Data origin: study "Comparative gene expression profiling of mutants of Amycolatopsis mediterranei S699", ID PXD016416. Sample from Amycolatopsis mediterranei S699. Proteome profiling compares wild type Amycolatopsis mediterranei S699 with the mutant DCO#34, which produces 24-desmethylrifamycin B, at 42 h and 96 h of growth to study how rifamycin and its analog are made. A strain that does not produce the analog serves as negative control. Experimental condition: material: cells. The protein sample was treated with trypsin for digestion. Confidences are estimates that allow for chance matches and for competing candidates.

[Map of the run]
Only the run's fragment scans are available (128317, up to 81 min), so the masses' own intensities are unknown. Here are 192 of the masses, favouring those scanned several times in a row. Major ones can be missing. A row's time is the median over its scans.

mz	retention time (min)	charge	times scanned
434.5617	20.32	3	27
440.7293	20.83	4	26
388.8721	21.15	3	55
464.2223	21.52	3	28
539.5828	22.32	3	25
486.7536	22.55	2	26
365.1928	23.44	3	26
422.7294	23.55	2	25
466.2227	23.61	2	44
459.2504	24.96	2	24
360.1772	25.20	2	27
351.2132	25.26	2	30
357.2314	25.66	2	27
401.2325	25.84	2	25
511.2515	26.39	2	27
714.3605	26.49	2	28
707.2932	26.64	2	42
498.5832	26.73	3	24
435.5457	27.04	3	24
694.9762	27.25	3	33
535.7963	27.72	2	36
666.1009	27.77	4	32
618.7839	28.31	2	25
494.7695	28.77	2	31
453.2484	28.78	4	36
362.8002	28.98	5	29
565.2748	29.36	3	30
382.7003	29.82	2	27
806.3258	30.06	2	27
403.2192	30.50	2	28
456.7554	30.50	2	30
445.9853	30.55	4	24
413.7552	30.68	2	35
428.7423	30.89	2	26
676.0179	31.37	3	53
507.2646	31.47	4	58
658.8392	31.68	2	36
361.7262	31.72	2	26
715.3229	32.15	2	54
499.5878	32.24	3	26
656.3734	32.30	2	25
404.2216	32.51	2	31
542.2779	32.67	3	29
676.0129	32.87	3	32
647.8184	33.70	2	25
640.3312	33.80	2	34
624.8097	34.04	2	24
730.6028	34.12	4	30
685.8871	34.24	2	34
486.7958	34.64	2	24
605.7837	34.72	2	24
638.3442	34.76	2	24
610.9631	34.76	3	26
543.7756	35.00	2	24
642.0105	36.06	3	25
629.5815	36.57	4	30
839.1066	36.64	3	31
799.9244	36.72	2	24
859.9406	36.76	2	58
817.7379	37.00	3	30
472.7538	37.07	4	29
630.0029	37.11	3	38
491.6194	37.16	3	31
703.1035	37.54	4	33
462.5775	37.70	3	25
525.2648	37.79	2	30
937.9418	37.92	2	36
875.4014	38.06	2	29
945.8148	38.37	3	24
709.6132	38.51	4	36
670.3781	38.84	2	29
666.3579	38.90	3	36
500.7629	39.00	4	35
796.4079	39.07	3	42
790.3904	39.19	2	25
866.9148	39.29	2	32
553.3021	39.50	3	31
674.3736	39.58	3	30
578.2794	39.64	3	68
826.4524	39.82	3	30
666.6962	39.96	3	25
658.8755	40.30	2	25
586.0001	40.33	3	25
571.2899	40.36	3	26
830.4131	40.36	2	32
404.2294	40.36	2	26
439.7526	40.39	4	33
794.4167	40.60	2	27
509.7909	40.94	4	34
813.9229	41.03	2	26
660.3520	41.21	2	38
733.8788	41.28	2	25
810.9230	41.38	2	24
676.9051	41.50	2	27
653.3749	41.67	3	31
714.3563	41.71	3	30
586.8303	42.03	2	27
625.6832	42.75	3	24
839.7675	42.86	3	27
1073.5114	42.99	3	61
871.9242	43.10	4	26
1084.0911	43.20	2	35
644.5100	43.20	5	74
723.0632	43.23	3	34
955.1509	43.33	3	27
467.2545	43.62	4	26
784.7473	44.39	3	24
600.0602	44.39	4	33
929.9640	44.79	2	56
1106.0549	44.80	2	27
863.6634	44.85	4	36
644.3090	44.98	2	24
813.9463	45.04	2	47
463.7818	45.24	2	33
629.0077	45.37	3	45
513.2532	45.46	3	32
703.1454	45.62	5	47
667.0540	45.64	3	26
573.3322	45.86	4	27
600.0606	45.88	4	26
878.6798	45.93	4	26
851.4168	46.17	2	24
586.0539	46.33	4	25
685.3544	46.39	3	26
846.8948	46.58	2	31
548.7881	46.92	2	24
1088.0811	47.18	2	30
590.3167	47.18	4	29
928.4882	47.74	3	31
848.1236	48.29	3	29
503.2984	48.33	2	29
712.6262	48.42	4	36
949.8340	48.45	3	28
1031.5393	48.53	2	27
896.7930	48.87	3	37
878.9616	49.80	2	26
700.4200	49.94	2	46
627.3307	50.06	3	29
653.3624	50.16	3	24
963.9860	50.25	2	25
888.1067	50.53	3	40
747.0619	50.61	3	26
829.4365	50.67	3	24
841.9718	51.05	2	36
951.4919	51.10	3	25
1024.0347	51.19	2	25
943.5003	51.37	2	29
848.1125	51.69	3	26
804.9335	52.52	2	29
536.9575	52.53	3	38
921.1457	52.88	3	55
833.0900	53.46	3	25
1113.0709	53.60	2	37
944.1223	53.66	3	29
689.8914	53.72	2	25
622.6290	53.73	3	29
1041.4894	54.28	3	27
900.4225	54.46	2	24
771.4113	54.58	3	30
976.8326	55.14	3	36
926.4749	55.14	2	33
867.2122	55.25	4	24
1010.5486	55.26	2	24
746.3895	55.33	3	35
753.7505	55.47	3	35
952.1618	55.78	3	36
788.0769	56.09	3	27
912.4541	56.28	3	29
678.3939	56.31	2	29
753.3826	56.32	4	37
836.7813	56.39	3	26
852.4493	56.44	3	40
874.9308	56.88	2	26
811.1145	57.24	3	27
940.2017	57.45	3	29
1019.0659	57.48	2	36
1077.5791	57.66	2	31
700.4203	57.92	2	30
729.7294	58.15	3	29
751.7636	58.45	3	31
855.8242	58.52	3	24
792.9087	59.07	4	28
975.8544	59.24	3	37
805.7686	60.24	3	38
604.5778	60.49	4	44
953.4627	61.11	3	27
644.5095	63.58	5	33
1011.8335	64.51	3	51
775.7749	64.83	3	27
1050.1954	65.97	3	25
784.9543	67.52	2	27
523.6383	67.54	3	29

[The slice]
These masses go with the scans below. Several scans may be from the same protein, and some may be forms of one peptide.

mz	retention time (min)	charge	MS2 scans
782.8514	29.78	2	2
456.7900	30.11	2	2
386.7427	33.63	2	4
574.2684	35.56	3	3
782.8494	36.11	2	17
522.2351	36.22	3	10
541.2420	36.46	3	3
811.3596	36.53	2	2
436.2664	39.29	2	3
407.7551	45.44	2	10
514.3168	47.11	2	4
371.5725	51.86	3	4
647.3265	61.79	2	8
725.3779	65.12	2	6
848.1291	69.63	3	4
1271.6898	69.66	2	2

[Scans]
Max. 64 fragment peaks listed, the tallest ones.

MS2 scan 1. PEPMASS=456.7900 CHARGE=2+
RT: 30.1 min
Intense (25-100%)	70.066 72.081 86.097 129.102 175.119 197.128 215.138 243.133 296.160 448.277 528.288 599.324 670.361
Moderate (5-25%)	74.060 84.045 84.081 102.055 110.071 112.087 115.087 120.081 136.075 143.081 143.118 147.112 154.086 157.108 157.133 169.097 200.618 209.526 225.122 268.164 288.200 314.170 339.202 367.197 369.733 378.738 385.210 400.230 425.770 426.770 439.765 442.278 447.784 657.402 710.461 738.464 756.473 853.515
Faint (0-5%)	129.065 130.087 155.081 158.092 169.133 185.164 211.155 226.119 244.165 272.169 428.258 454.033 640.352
Top hit: RVSKPGLR
Confidence: near certain
Peak assignments:
y1 175.119
y2 288.200
y4 442.278
y6 657.402
y7 756.473
y7++ 378.738
b7 738.464
b7++ 369.733
y1-H2O 157.108
y1-NH3 158.092
a7 710.461
precursor-H2O++ 447.784
precursor-NH3++ 448.277
int. PGL 268.164
Imm-P 70.066
Imm-V 72.081
Imm-K-NH3 84.081
Imm-L/I 86.097
Imm-R-NH3 112.087

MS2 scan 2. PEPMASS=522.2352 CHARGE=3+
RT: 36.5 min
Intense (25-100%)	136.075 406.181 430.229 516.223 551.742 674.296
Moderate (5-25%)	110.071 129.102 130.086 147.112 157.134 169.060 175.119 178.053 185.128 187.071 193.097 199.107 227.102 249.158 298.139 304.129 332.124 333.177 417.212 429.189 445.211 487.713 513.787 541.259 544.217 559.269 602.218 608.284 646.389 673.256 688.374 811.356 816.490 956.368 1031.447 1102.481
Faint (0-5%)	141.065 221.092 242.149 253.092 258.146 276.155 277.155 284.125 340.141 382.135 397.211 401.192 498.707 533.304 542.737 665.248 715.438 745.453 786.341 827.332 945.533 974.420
Top hit: EGYIAGYHDEPGEK
Confidence: near certain
Peak assignments:
y1 147.112
y2 276.155
y3 333.177
y4 430.229
y5 559.269
y6 674.296
y7 811.356
y7++ 406.181
y8 974.420
y8++ 487.713
y9 1031.447
y9++ 516.223
y10 1102.481
y10++ 551.742
y11++ 608.284
b2 187.071
y1-H2O 129.102
y1-NH3 130.086
y2-H2O 258.146
y5-H2O 541.259
y10-H2O++ 542.737
b2-H2O 169.060
b3-H2O 332.124
b4-H2O 445.211
int. IA-CO 157.134
int. IA 185.128
int. GY-CO 193.097
int. EP-CO 199.107
int. GY 221.092
int. EP 227.102
int. IAG 242.149
int. YI-CO 249.158
int. HD 253.092
int. YI 277.155
int. EPG 284.125
int. HDE 382.135
int. AGYH 429.189
Imm-H 110.071
Imm-Y 136.075

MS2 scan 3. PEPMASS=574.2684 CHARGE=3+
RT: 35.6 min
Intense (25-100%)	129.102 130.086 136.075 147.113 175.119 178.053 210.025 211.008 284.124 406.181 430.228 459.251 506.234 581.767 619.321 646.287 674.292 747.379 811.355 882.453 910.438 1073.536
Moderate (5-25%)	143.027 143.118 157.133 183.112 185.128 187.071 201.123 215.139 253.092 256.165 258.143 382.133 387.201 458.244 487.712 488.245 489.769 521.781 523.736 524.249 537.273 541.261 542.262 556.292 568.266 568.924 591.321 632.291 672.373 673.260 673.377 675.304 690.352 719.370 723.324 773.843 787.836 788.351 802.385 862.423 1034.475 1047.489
Relative to scan 2, the neutral mass is about 156.10 Da heavier. The peaks in common include scan 2's y1, y4, y6, y7, y7++ and y8++.
Top hit: REGYIAGYHDEPGEK
Confidence: near certain
Peak assignments:
y1 147.113
y4 430.228
y6 674.292
y7 811.355
y7++ 406.181
y8++ 487.712
b4 506.234
b5 619.321
b6 690.352
b7 747.379
b8 910.438
b9 1047.489
b9++ 524.249
b10++ 581.767
b11++ 646.287
b13++ 723.324
b14++ 787.836
y1-H2O 129.102
y1-NH3 130.086
y2-H2O 258.143
y5-H2O 541.261
y14-H2O++ 773.843
a5 591.321
precursor-H2O+++ 568.266
int. IA-CO 157.133
int. IA 185.128
int. EG 187.071
int. HD 253.092
int. EPG 284.124
int. HDE 382.133
Imm-Y 136.075

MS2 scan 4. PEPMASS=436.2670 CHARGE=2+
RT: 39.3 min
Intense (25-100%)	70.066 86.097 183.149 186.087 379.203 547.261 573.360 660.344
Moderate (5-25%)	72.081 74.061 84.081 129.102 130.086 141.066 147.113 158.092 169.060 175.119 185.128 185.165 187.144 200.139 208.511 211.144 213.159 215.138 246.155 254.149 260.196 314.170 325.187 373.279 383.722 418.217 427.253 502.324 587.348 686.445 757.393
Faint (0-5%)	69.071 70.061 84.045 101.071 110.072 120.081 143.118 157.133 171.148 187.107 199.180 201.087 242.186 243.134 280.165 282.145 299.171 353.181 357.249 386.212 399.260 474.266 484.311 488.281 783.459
Top hit: ANIAEILK
Confidence: near certain
Peak assignments:
y1 147.113
y2 260.196
y3 373.279
y4 502.324
y5 573.360
y6 686.445
b2 186.087
b3 299.171
y1-H2O 129.102
y1-NH3 130.086
y2-H2O 242.186
y4-H2O 484.311
y7-NH3 783.459
b2-NH3 169.060
b3-NH3 282.145
b4-NH3 353.181
a2 158.092
int. IA-CO 157.133
int. IA 185.128
int. AE 201.087
int. EI-CO 215.138
int. EI 243.134
int. IAE 314.170
int. IAEI 427.253
Imm-E-H2O 84.045
Imm-K-NH3 84.081
Imm-L/I 86.097
Apparently also in the isolation window: IPLEGWR, charge 2, m/z 435.75; its peaks: y1 175.119, b2 211.144, y3 418.217, y4 547.261, y5 660.344, y6 757.393

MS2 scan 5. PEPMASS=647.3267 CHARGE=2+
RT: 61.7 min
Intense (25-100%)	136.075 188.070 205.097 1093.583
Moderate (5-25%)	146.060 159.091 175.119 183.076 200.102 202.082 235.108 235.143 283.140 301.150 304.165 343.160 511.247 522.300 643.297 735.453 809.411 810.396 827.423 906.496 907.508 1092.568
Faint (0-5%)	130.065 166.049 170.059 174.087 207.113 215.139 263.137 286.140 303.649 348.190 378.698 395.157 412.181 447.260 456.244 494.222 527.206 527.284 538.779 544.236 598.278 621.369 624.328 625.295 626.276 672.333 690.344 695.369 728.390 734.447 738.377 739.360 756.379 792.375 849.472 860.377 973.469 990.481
Top hit: NSVGGEVLAYVW
Confidence: near certain
Peak assignments:
y1 205.097
y2 304.165
y10 1092.568
b2 202.082
b3 301.150
b6 544.236
b7 643.297
b8 756.379
b9 827.423
b10 990.481
b3-H2O 283.140
b6-NH3 527.206
b7-H2O 625.295
b7-NH3 626.276
b8-H2O 738.377
b8-NH3 739.360
b9-H2O 809.411
b9-NH3 810.396
b10-NH3 973.469
a2 174.087
a8 728.390
int. AY-CO 207.113
int. AY 235.108
int. YV-CO 235.143
int. YV 263.137
int. GEV 286.140
int. VGGE 343.160
int. LAY 348.190
int. VLAY 447.260
Imm-Y 136.075
Imm-W 159.091

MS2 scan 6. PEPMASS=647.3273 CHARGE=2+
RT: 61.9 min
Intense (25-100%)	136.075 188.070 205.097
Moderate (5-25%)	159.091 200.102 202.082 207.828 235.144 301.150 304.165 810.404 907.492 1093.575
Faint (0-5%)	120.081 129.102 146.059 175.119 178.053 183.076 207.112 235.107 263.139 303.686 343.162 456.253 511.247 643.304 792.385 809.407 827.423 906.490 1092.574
The same precursor as scan 5 and at about the same time. The peaks in common include that scan's b2, b3, b7, b9, y1, y2 and y10.
Top hit: NSVGGEVLAYVW
Confidence: near certain
Peak assignments:
y1 205.097
y2 304.165
y10 1092.574
b2 202.082
b3 301.150
b7 643.304
b9 827.423
b9-H2O 809.407
b9-NH3 810.404
int. AY-CO 207.112
int. AY 235.107
int. YV-CO 235.144
int. YV 263.139
int. VGGE 343.162
Imm-Y 136.075
Imm-W 159.091

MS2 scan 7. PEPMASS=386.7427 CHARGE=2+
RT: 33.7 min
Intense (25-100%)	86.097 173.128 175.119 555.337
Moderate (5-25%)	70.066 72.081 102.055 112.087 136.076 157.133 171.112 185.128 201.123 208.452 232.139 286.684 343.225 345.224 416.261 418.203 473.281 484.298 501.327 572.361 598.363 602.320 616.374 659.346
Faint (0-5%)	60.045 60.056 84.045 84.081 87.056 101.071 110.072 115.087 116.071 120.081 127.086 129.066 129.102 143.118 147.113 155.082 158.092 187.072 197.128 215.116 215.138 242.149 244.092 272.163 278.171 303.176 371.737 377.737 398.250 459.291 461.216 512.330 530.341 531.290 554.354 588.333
Top hit: SIAGLRR
Confidence: toss-up
Peak assignments:
y1 175.119
y4 501.327
y5 572.361
y5++ 286.684
y6++ 343.225
b2 201.123
b3 272.163
b6 598.363
y1-NH3 158.092
y4-NH3 484.298
y5-NH3 555.337
y5-NH3++ 278.171
a1 60.045
a2 173.128
precursor-H2O++ 377.737
int. AG-CO 101.071
int. AG 129.066
int. GL-CO 143.118
int. IA-CO 157.133
int. GL 171.112
int. IA 185.128
int. IAG 242.149
int. AGLR 398.250
Imm-L/I 86.097
Imm-R-NH3 112.087

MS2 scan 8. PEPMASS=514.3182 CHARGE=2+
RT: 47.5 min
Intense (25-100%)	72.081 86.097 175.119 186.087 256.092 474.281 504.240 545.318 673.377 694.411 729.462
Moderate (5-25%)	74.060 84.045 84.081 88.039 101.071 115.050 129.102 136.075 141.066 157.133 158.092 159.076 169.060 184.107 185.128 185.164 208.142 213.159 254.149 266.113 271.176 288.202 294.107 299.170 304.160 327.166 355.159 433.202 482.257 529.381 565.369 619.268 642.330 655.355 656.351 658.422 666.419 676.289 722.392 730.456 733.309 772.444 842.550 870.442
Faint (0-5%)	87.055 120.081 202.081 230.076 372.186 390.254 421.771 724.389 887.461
Compared with scan 4, this peptide measures about 156.10 Da heavier. Shared peaks include that scan's b2 and b3. Moved by the same mass: that scan's y3 to 529.381 (y4 here), y4 to 658.422 (y5 here), y5 to 729.462 (y6 here), y6 to 842.550 (y7 here).
Top hit: ANIAEILKR
Confidence: near certain
Peak assignments:
y1 175.119
y4 529.381
y5 658.422
y6 729.462
y7 842.550
y7++ 421.771
b2 186.087
b3 299.170
b2-NH3 169.060
a2 158.092
a3 271.176
Imm-E-H2O 84.045
Imm-K-NH3 84.081
Imm-L/I 86.097
Imm-N 87.055

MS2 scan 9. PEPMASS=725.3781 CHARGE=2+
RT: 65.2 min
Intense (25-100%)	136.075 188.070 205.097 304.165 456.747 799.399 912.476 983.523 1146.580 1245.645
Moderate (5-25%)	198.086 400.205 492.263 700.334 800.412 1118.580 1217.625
Against scan 6, the neutral mass is about 156.10 Da heavier. The peaks in common include scan 6's y1 and y2. Shifted by that mass: that scan's b7 to 799.399 (b8 here), b9 to 983.523 (b10 here).
Top hit: RNSVGGEVLAYVW
Confidence: near certain
Peak assignments:
y1 205.097
y2 304.165
b7 700.334
b8 799.399
b8++ 400.205
b9 912.476
b9++ 456.747
b10 983.523
b10++ 492.263
b11 1146.580
b12 1245.645
Imm-Y 136.075

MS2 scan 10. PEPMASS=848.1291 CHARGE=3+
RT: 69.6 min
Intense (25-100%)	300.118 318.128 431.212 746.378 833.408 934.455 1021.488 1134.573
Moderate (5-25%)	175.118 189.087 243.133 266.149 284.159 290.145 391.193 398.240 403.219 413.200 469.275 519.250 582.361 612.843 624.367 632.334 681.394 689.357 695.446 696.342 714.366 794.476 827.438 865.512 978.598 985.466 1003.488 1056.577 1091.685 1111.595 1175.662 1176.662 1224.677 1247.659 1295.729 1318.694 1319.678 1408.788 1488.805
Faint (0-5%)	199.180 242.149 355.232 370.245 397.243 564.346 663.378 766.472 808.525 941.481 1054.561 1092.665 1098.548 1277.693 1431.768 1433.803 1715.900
Top hit: STELPSVLGGLGIAIISTSGGLQTDR
Confidence: near certain
Peak assignments:
y1 175.118
y2 290.145
y3 391.193
y4 519.250
y5 632.334
y6 689.357
y7 746.378
y8 833.408
y9 934.455
y10 1021.488
y11 1134.573
y12 1247.659
y13 1318.694
y14 1431.768
y15 1488.805
y22++ 1056.577
b2 189.087
b3 318.128
b4 431.212
b7 714.366
b8 827.438
b10 941.481
b12 1111.595
b13 1224.677
b14 1295.729
b15 1408.788
y10-H2O 1003.488
b3-H2O 300.118
b4-H2O 413.200
b14-H2O 1277.693
a4 403.219
int. LQ 242.149
int. EL 243.133
int. PSV-H2O 266.149
int. PSV 284.159
int. LGIA 355.232
int. LPSV 397.243

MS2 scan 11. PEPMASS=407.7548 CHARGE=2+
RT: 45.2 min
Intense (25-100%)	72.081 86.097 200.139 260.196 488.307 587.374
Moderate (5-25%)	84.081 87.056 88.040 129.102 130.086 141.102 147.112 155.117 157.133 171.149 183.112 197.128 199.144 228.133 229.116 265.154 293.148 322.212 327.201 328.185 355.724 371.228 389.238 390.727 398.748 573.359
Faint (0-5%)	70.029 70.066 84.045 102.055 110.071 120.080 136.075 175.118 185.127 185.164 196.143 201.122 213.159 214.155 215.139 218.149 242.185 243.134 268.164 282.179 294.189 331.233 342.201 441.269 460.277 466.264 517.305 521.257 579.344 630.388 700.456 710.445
Top hit: NLVVELK
Confidence: near certain
Peak assignments:
y1 147.112
y2 260.196
y3 389.238
y4 488.307
y5 587.374
y5++ 294.189
y6 700.456
b2 228.133
b3 327.201
y1-H2O 129.102
y1-NH3 130.086
y2-H2O 242.185
y3-H2O 371.228
a1 87.056
a2 200.139
precursor-H2O++ 398.748
int. VV-CO 171.149
int. LV-CO 185.164
int. VV 199.144
int. VE-CO 201.122
int. LV 213.159
int. EL-CO 215.139
int. VE 229.116
int. EL 243.134
int. VVE 328.185
int. VEL 342.201
int. LVVE 441.269
Imm-V 72.081
Imm-E-H2O 84.045
Imm-K-NH3 84.081
Imm-L/I 86.097
Imm-E 102.055

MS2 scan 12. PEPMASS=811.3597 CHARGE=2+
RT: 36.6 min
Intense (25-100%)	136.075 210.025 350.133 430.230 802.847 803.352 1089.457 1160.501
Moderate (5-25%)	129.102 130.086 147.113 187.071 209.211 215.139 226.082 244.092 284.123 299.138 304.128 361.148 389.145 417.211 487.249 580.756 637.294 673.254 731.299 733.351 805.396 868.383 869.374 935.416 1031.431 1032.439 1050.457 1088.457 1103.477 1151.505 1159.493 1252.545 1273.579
Top hit: EGYIAGYH[Carbamidomethyl]DEPGEK
Confidence: long shot
Next best: EGYIAGYHD[Carbamidomethyl]EPGEK (long shot); EGYIAGYHDE[Carbamidomethyl]PGEK (long shot)
Same sequence; the site is what is uncertain.
Peak assignments, assuming the first:
y1 147.113
y4 430.230
y7 868.383
y8 1031.431
y9 1088.457
y10 1159.493
b2 187.071
b3 350.133
y1-H2O 129.102
y1-NH3 130.086
precursor-NH3++ 802.847
int. EPG 284.123
Imm-Y 136.075
precursor-NH3++ M+1 803.352

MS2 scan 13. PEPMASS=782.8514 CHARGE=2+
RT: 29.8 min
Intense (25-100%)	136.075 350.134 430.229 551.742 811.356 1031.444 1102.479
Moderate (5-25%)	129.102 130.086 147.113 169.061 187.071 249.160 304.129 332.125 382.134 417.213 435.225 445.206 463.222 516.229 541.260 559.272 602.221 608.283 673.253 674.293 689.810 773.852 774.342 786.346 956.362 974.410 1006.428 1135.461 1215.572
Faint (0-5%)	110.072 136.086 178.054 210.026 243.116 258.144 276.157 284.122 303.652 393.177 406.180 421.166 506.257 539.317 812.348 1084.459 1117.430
The same neutral mass as scan 2, at another charge, but 7 min earlier. The peaks in common include scan 2's y7, y7++, y8, y9, y9++, y10, y10++ and y11++.
Top hit: EGYIAGYHDEPGEK
Confidence: near certain
Peak assignments:
y1 147.113
y2 276.157
y4 430.229
y5 559.272
y6 674.293
y7 811.356
y7++ 406.180
y8 974.410
y9 1031.444
y9++ 516.229
y10 1102.479
y10++ 551.742
y11 1215.572
y11++ 608.283
y12++ 689.810
b2 187.071
b3 350.134
b4 463.222
b9 1006.428
b10 1135.461
y1-H2O 129.102
y1-NH3 130.086
y2-H2O 258.144
y5-H2O 541.260
y10-H2O 1084.459
b2-H2O 169.061
b3-H2O 332.125
b4-H2O 445.206
a4 435.225
precursor-H2O++ 773.852
precursor-NH3++ 774.342
int. EPG 284.122
int. HDE 382.134
Imm-H 110.072
Imm-Y 136.075

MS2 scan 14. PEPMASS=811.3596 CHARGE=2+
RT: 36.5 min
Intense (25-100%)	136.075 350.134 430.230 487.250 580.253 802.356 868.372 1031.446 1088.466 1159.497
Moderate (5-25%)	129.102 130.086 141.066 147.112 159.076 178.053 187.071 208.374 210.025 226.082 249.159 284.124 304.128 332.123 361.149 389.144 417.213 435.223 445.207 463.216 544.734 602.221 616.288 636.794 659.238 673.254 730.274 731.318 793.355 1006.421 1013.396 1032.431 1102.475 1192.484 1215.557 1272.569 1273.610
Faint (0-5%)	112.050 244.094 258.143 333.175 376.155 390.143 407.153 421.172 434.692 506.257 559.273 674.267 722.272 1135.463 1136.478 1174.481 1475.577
Compared with scan 13, the neutral mass is about 57.02 Da heavier. Shared peaks include scan 13's b2, b3, b4, b9, y1 and y4. Shifted by that mass: that scan's b10 to 1192.484, y2 to 333.175 (y3 here), y5 to 616.288, y6 to 731.318, y7 to 868.372.
Top hit: EGYIAGYHDE[Carbamidomethyl]PGEK
Confidence: likely
Next best: EGYIAGYHD[Carbamidomethyl]EPGEK (long shot)
Same sequence; the site is what is uncertain.
Peak assignments, assuming the first:
y1 147.112
y3 333.175
y4 430.230
y5 616.288
y6 731.318
y7 868.372
y7++ 434.692
y8 1031.446
y9 1088.466
y9++ 544.734
y10 1159.497
y10++ 580.253
y11 1272.569
y11++ 636.794
b2 187.071
b3 350.134
b4 463.216
b9 1006.421
b10 1192.484
y1-H2O 129.102
y1-NH3 130.086
y2-H2O 258.143
b3-H2O 332.123
b4-H2O 445.207
b10-H2O 1174.481
a2 159.076
a4 435.223
precursor-H2O++ 802.356
int. E[Carbamidomethyl]P 284.124
int. YHDE[Carbamidomethyl] 602.221
Imm-Y 136.075

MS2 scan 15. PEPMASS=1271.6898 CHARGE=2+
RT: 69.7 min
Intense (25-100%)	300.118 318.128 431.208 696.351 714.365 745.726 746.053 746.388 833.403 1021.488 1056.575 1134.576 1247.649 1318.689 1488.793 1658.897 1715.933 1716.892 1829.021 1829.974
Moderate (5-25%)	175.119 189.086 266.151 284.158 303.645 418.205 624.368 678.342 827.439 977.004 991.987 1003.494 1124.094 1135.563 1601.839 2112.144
The same neutral mass as scan 10, at another charge and at about the same time. The peaks in common include that scan's y7, y8, y10, y11, y12, y13, y15 and y22++.
Top hit: STELPSVLGGLGIAIISTSGGLQTDR
Confidence: near certain
Peak assignments:
y1 175.119
y7 746.388
y8 833.403
y10 1021.488
y11 1134.576
y12 1247.649
y13 1318.689
y15 1488.793
y17 1658.897
y18 1715.933
y19 1829.021
y22 2112.144
y22++ 1056.575
b2 189.086
b3 318.128
b4 431.208
b7 714.365
b8 827.439
y10-H2O 1003.494
b3-H2O 300.118
b7-H2O 696.351
int. PSV-H2O 266.151
int. PSV 284.158

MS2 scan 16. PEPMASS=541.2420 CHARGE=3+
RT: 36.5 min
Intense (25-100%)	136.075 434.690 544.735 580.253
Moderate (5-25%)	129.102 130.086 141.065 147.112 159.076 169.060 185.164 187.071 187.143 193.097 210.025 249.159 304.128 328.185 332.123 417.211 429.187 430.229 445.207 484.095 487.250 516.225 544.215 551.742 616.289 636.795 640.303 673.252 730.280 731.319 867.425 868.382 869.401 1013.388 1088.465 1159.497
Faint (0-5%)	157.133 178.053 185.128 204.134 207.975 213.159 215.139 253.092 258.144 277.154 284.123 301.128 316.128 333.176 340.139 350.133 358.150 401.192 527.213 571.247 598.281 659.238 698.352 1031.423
Compared with scan 13, the neutral mass is about 57.02 Da heavier. Recurring here: that scan's b2, b3, y1 and y4. Moved by the same mass, divided by the ion's charge: that scan's y2 to 333.176 (y3 here), y5 to 616.289, y6 to 731.319, y7 to 868.382, y7++ to 434.690.
Top hit: EGYIAGYHDE[Carbamidomethyl]PGEK
Confidence: likely
Next best: EGYIAGYHDEPGE[Carbamidomethyl]K (long shot)
Same sequence; the site is what is uncertain.
Peak assignments, assuming the first:
y1 147.112
y3 333.176
y4 430.229
y5 616.289
y6 731.319
y7 868.382
y7++ 434.690
y8++ 516.225
y9 1088.465
y9++ 544.735
y10 1159.497
y10++ 580.253
y11++ 636.795
b2 187.071
b3 350.133
y1-H2O 129.102
y1-NH3 130.086
y2-H2O 258.144
y5-H2O 598.281
y10-H2O++ 571.247
b2-H2O 169.060
b3-H2O 332.123
b4-H2O 445.207
a2 159.076
int. IA-CO 157.133
int. IA 185.128
int. YI-CO 249.159
int. HD 253.092
int. YI 277.154
int. E[Carbamidomethyl]P 284.123
int. YH 301.128
int. GYH 358.150
int. AGYH 429.187
Imm-Y 136.075

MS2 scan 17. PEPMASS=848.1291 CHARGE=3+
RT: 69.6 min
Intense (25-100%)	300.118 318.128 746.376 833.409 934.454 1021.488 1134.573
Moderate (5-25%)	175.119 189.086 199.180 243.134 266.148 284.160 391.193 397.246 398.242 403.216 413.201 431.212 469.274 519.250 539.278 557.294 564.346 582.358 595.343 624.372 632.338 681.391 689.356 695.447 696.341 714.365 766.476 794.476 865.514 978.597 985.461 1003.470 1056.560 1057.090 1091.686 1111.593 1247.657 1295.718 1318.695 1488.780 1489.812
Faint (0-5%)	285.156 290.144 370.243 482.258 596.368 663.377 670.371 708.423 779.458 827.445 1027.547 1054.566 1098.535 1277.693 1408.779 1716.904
Same precursor as scan 10 and at about the same time. Recurring here: scan 10's y6, y7, y8, y9, y10, y11, y12 and y13.
Top hit: STELPSVLGGLGIAIISTSGGLQTDR
Confidence: near certain
Peak assignments:
y1 175.119
y2 290.144
y3 391.193
y4 519.250
y5 632.338
y6 689.356
y7 746.376
y8 833.409
y9 934.454
y10 1021.488
y11 1134.573
y12 1247.657
y13 1318.695
b2 189.086
b3 318.128
b4 431.212
b7 714.365
b8 827.445
b11 1054.566
b12 1111.593
b14 1295.718
y10-H2O 1003.470
b3-H2O 300.118
b4-H2O 413.201
b14-H2O 1277.693
a4 403.216
int. EL 243.134
int. PSV-H2O 266.148
int. PSV 284.160
int. GGLG 285.156
int. LPSV 397.246

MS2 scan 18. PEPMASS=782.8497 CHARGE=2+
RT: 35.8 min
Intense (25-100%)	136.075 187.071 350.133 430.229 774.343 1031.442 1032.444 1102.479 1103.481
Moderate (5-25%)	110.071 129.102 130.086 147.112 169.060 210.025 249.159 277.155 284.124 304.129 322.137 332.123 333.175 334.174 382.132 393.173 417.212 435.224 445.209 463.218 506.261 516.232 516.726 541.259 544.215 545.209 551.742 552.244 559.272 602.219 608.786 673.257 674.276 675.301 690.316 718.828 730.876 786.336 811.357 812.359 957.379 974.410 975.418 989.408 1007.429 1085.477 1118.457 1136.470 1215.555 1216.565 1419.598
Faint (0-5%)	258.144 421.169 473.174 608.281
Same neutral mass as scan 2, at another charge. Shared peaks include that scan's y4, y5, y7, y8, y9, y10, y10++ and y11++.
Top hit: EGYIAGYHDEPGEK
Confidence: near certain
Peak assignments:
y1 147.112
y3 333.175
y4 430.229
y5 559.272
y7 811.357
y8 974.410
y9 1031.442
y10 1102.479
y10++ 551.742
y11 1215.555
y11++ 608.281
b2 187.071
b3 350.133
b4 463.218
y1-H2O 129.102
y1-NH3 130.086
y2-H2O 258.144
y5-H2O 541.259
b2-H2O 169.060
b3-H2O 332.123
b4-H2O 445.209
a3 322.137
a4 435.224
int. YI-CO 249.159
int. YI 277.155
int. EPG 284.124
int. GYI 334.174
int. HDE 382.132
int. GYHD 473.174
Imm-H 110.071
Imm-Y 136.075

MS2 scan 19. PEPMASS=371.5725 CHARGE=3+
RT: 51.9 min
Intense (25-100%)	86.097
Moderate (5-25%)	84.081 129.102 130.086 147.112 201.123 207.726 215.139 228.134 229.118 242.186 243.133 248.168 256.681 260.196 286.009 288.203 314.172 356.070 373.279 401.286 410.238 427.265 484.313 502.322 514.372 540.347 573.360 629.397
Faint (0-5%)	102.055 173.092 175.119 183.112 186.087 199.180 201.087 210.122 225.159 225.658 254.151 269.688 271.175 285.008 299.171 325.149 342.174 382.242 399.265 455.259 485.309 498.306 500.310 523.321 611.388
Compared with scan 4, the neutral mass is about 241.18 Da heavier. Shared peaks include that scan's y1, y2, y3, y4 and y5. Shifted by that mass: that scan's b2 to 427.265 (b4 here), b3 to 540.347 (b5 here).
Top hit: LKANIAEILK
Confidence: near certain
Peak assignments:
y1 147.112
y2 260.196
y3 373.279
y4 502.322
y5 573.360
y9++ 500.310
b2 242.186
b4 427.265
b5 540.347
b6 611.388
y1-H2O 129.102
y1-NH3 130.086
y4-H2O 484.313
b2-NH3 225.159
b4-NH3 410.238
b5-NH3 523.321
int. AE-CO 173.092
int. AN 186.087
int. AE 201.087
int. EI-CO 215.139
int. NI 228.134
int. EI 243.133
int. ANI 299.171
int. IAE 314.172
Imm-K-NH3 84.081
Imm-L/I 86.097
Imm-E 102.055

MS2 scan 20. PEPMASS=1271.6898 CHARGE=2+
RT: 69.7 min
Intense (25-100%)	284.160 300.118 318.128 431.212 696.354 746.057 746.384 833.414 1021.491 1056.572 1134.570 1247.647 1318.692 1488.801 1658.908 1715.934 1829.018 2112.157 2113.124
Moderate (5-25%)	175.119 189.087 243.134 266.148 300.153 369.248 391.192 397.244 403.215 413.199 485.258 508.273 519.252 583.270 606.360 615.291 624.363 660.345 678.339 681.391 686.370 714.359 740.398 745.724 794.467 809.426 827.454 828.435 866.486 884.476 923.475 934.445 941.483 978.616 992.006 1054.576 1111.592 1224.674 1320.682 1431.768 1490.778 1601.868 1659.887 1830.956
Same precursor as scan 15 and at about the same time. The peaks in common include that scan's y12, y13, y15, y17, y18, y19, y22 and y22++.
Top hit: STELPSVLGGLGIAIISTSGGLQTDR
Confidence: near certain
Peak assignments:
y1 175.119
y3 391.192
y4 519.252
y7 746.384
y8 833.414
y9 934.445
y10 1021.491
y11 1134.570
y12 1247.647
y13 1318.692
y14 1431.768
y15 1488.801
y16 1601.868
y17 1658.908
y18 1715.934
y19 1829.018
y22 2112.157
y22++ 1056.572
b2 189.087
b3 318.128
b4 431.212
b6 615.291
b7 714.359
b8 827.454
b9 884.476
b10 941.483
b11 1054.576
b12 1111.592
b13 1224.674
b3-H2O 300.118
b4-H2O 413.199
b7-H2O 696.354
b8-H2O 809.426
b10-H2O 923.475
a4 403.215
a7 686.370
int. EL 243.134
int. PSV-H2O 266.148
int. PSV 284.160
int. LPSV 397.244

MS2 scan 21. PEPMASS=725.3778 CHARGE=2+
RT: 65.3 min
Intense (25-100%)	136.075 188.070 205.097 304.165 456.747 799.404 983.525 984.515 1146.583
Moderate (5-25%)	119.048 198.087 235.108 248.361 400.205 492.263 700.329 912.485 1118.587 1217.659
The same precursor as scan 9 and at about the same time. Recurring here: that scan's b8++, b9, b9++, b10, b10++, b11, y1 and y2.
Top hit: RNSVGGEVLAYVW
Confidence: near certain
Peak assignments:
y1 205.097
y2 304.165
b7 700.329
b8 799.404
b8++ 400.205
b9 912.485
b9++ 456.747
b10 983.525
b10++ 492.263
b11 1146.583
a11 1118.587
int. AY 235.108
Imm-Y 136.075

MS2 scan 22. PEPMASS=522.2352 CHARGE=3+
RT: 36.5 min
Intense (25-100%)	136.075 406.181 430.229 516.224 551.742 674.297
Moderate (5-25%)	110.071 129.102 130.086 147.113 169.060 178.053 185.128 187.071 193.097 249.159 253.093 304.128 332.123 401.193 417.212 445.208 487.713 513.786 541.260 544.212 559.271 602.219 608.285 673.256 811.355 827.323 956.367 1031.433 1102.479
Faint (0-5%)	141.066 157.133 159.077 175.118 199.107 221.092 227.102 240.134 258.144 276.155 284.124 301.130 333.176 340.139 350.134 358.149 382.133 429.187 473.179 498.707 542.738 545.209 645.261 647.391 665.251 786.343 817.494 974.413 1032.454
Same precursor as scan 2 and at about the same time. Shared peaks include that scan's y7++, y8, y8++, y9, y9++, y10, y10++ and y11++.
Top hit: EGYIAGYHDEPGEK
Confidence: near certain
Peak assignments:
y1 147.113
y2 276.155
y3 333.176
y4 430.229
y5 559.271
y6 674.297
y7 811.355
y7++ 406.181
y8 974.413
y8++ 487.713
y9 1031.433
y9++ 516.224
y10 1102.479
y10++ 551.742
y11++ 608.285
b2 187.071
b3 350.134
y1-H2O 129.102
y1-NH3 130.086
y2-H2O 258.144
y5-H2O 541.260
y10-H2O++ 542.738
b2-H2O 169.060
b3-H2O 332.123
b4-H2O 445.208
a2 159.077
int. IA-CO 157.133
int. IA 185.128
int. GY-CO 193.097
int. EP-CO 199.107
int. GY 221.092
int. EP 227.102
int. HD 253.093
int. EPG 284.124
int. YH 301.130
int. GYH 358.149
int. HDE 382.133
int. AGYH 429.187
int. GYHD 473.179
Imm-H 110.071
Imm-Y 136.075

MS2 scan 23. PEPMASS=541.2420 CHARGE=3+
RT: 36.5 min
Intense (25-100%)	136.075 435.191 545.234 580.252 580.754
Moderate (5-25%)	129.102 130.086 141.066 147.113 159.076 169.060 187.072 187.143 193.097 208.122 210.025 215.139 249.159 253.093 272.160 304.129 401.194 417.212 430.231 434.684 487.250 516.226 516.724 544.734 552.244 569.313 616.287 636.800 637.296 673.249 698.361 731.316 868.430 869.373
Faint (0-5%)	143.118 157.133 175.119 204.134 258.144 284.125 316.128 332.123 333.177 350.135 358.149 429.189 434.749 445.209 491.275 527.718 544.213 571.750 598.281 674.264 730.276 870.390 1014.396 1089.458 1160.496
Compared with scan 13, the neutral mass is about 57.02 Da heavier. Recurring here: that scan's b2, b3, y1 and y4. Moved by the same mass, divided by the ion's charge: that scan's y2 to 333.177 (y3 here), y5 to 616.287, y6 to 731.316, y9++ to 544.734, y10++ to 580.252.
Top hit: EGYIAGYHDE[Carbamidomethyl]PGEK
Confidence: likely
Next best: EGYIAGYHDEPGE[Carbamidomethyl]K (long shot)
Same sequence; the site is what is uncertain.
Peak assignments, assuming the first:
y1 147.113
y3 333.177
y4 430.231
y5 616.287
y6 731.316
y8++ 516.226
y9++ 544.734
y10++ 580.252
y11++ 636.800
b2 187.072
b3 350.135
y1-H2O 129.102
y1-NH3 130.086
y2-H2O 258.144
y5-H2O 598.281
y10-NH3++ 571.750
b2-H2O 169.060
b3-H2O 332.123
b4-H2O 445.209
a2 159.076
int. PGE 284.125
int. GYH 358.149
int. AGYH 429.189
Imm-Y 136.075

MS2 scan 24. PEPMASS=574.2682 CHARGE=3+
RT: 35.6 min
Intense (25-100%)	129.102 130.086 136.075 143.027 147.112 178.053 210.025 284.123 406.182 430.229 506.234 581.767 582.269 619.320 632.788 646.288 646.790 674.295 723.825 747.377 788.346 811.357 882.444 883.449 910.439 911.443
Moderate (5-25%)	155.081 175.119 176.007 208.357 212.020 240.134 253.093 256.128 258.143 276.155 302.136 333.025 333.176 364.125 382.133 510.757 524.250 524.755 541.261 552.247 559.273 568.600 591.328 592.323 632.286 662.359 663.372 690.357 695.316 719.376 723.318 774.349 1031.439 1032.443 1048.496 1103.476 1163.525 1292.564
The same precursor as scan 3 and at about the same time. Shared peaks include that scan's b10++, b11++, b13++, y1, y4, y6, y7 and y7++.
Top hit: REGYIAGYHDEPGEK
Confidence: near certain
Peak assignments:
y1 147.112
y2 276.155
y3 333.176
y4 430.229
y5 559.273
y6 674.295
y7 811.357
y7++ 406.182
y9 1031.439
b4 506.234
b5 619.320
b6 690.357
b7 747.377
b8 910.439
b9++ 524.250
b10++ 581.767
b11++ 646.288
b13++ 723.318
y1-H2O 129.102
y1-NH3 130.086
y2-H2O 258.143
y5-H2O 541.261
a5 591.328
a6 662.359
a8 882.444
int. PG 155.081
int. HD 253.093
int. EPG 284.123
int. HDE-H2O 364.125
int. HDE 382.133
Imm-Y 136.075
b9++ M+1 524.755
b8 M+1 911.443
y9 M+1 1032.443

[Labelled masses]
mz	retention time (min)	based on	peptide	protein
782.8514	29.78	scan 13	EGYIAGYHDEPGEK	rpsH
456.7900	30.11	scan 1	RVSKPGLR	rpsH
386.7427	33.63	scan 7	SIAGLRR (only a guess)	rpsH, if the peptide is right
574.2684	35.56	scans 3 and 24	REGYIAGYHDEPGEK	rpsH
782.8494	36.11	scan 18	EGYIAGYHDEPGEK	rpsH
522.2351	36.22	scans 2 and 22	EGYIAGYHDEPGEK	rpsH
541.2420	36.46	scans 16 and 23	EGYIAGYHDE[Carbamidomethyl]PGEK (uncertain)	rpsH, if the peptide is right
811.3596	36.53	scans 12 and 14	EGYIAGYHDE[Carbamidomethyl]PGEK (uncertain)	rpsH, if the peptide is right
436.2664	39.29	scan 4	ANIAEILK	rpsH
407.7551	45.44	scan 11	NLVVELK	rpsH
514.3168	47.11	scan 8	ANIAEILKR	rpsH
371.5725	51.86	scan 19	LKANIAEILK	rpsH
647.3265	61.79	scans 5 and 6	NSVGGEVLAYVW	rpsH
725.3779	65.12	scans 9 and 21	RNSVGGEVLAYVW	rpsH
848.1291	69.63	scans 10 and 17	STELPSVLGGLGIAIISTSGGLQTDR	rpsH
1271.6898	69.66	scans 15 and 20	STELPSVLGGLGIAIISTSGGLQTDR	rpsH

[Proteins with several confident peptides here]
- Scans 1, 2, 3, 4, 5, 6, 8, 9, 10, 11, 13, 15, 17, 18, 19, 20, 21, 22 and 24: 10 peptides of Small ribosomal subunit protein uS8 (rpsH, A0A9R0NRA1). These scans cover residues 32-56, 59-65, 79-86, 91-116 and 120-132 of its 132 residues. Scans 7, 12, 14, 16 and 23 may belong here too.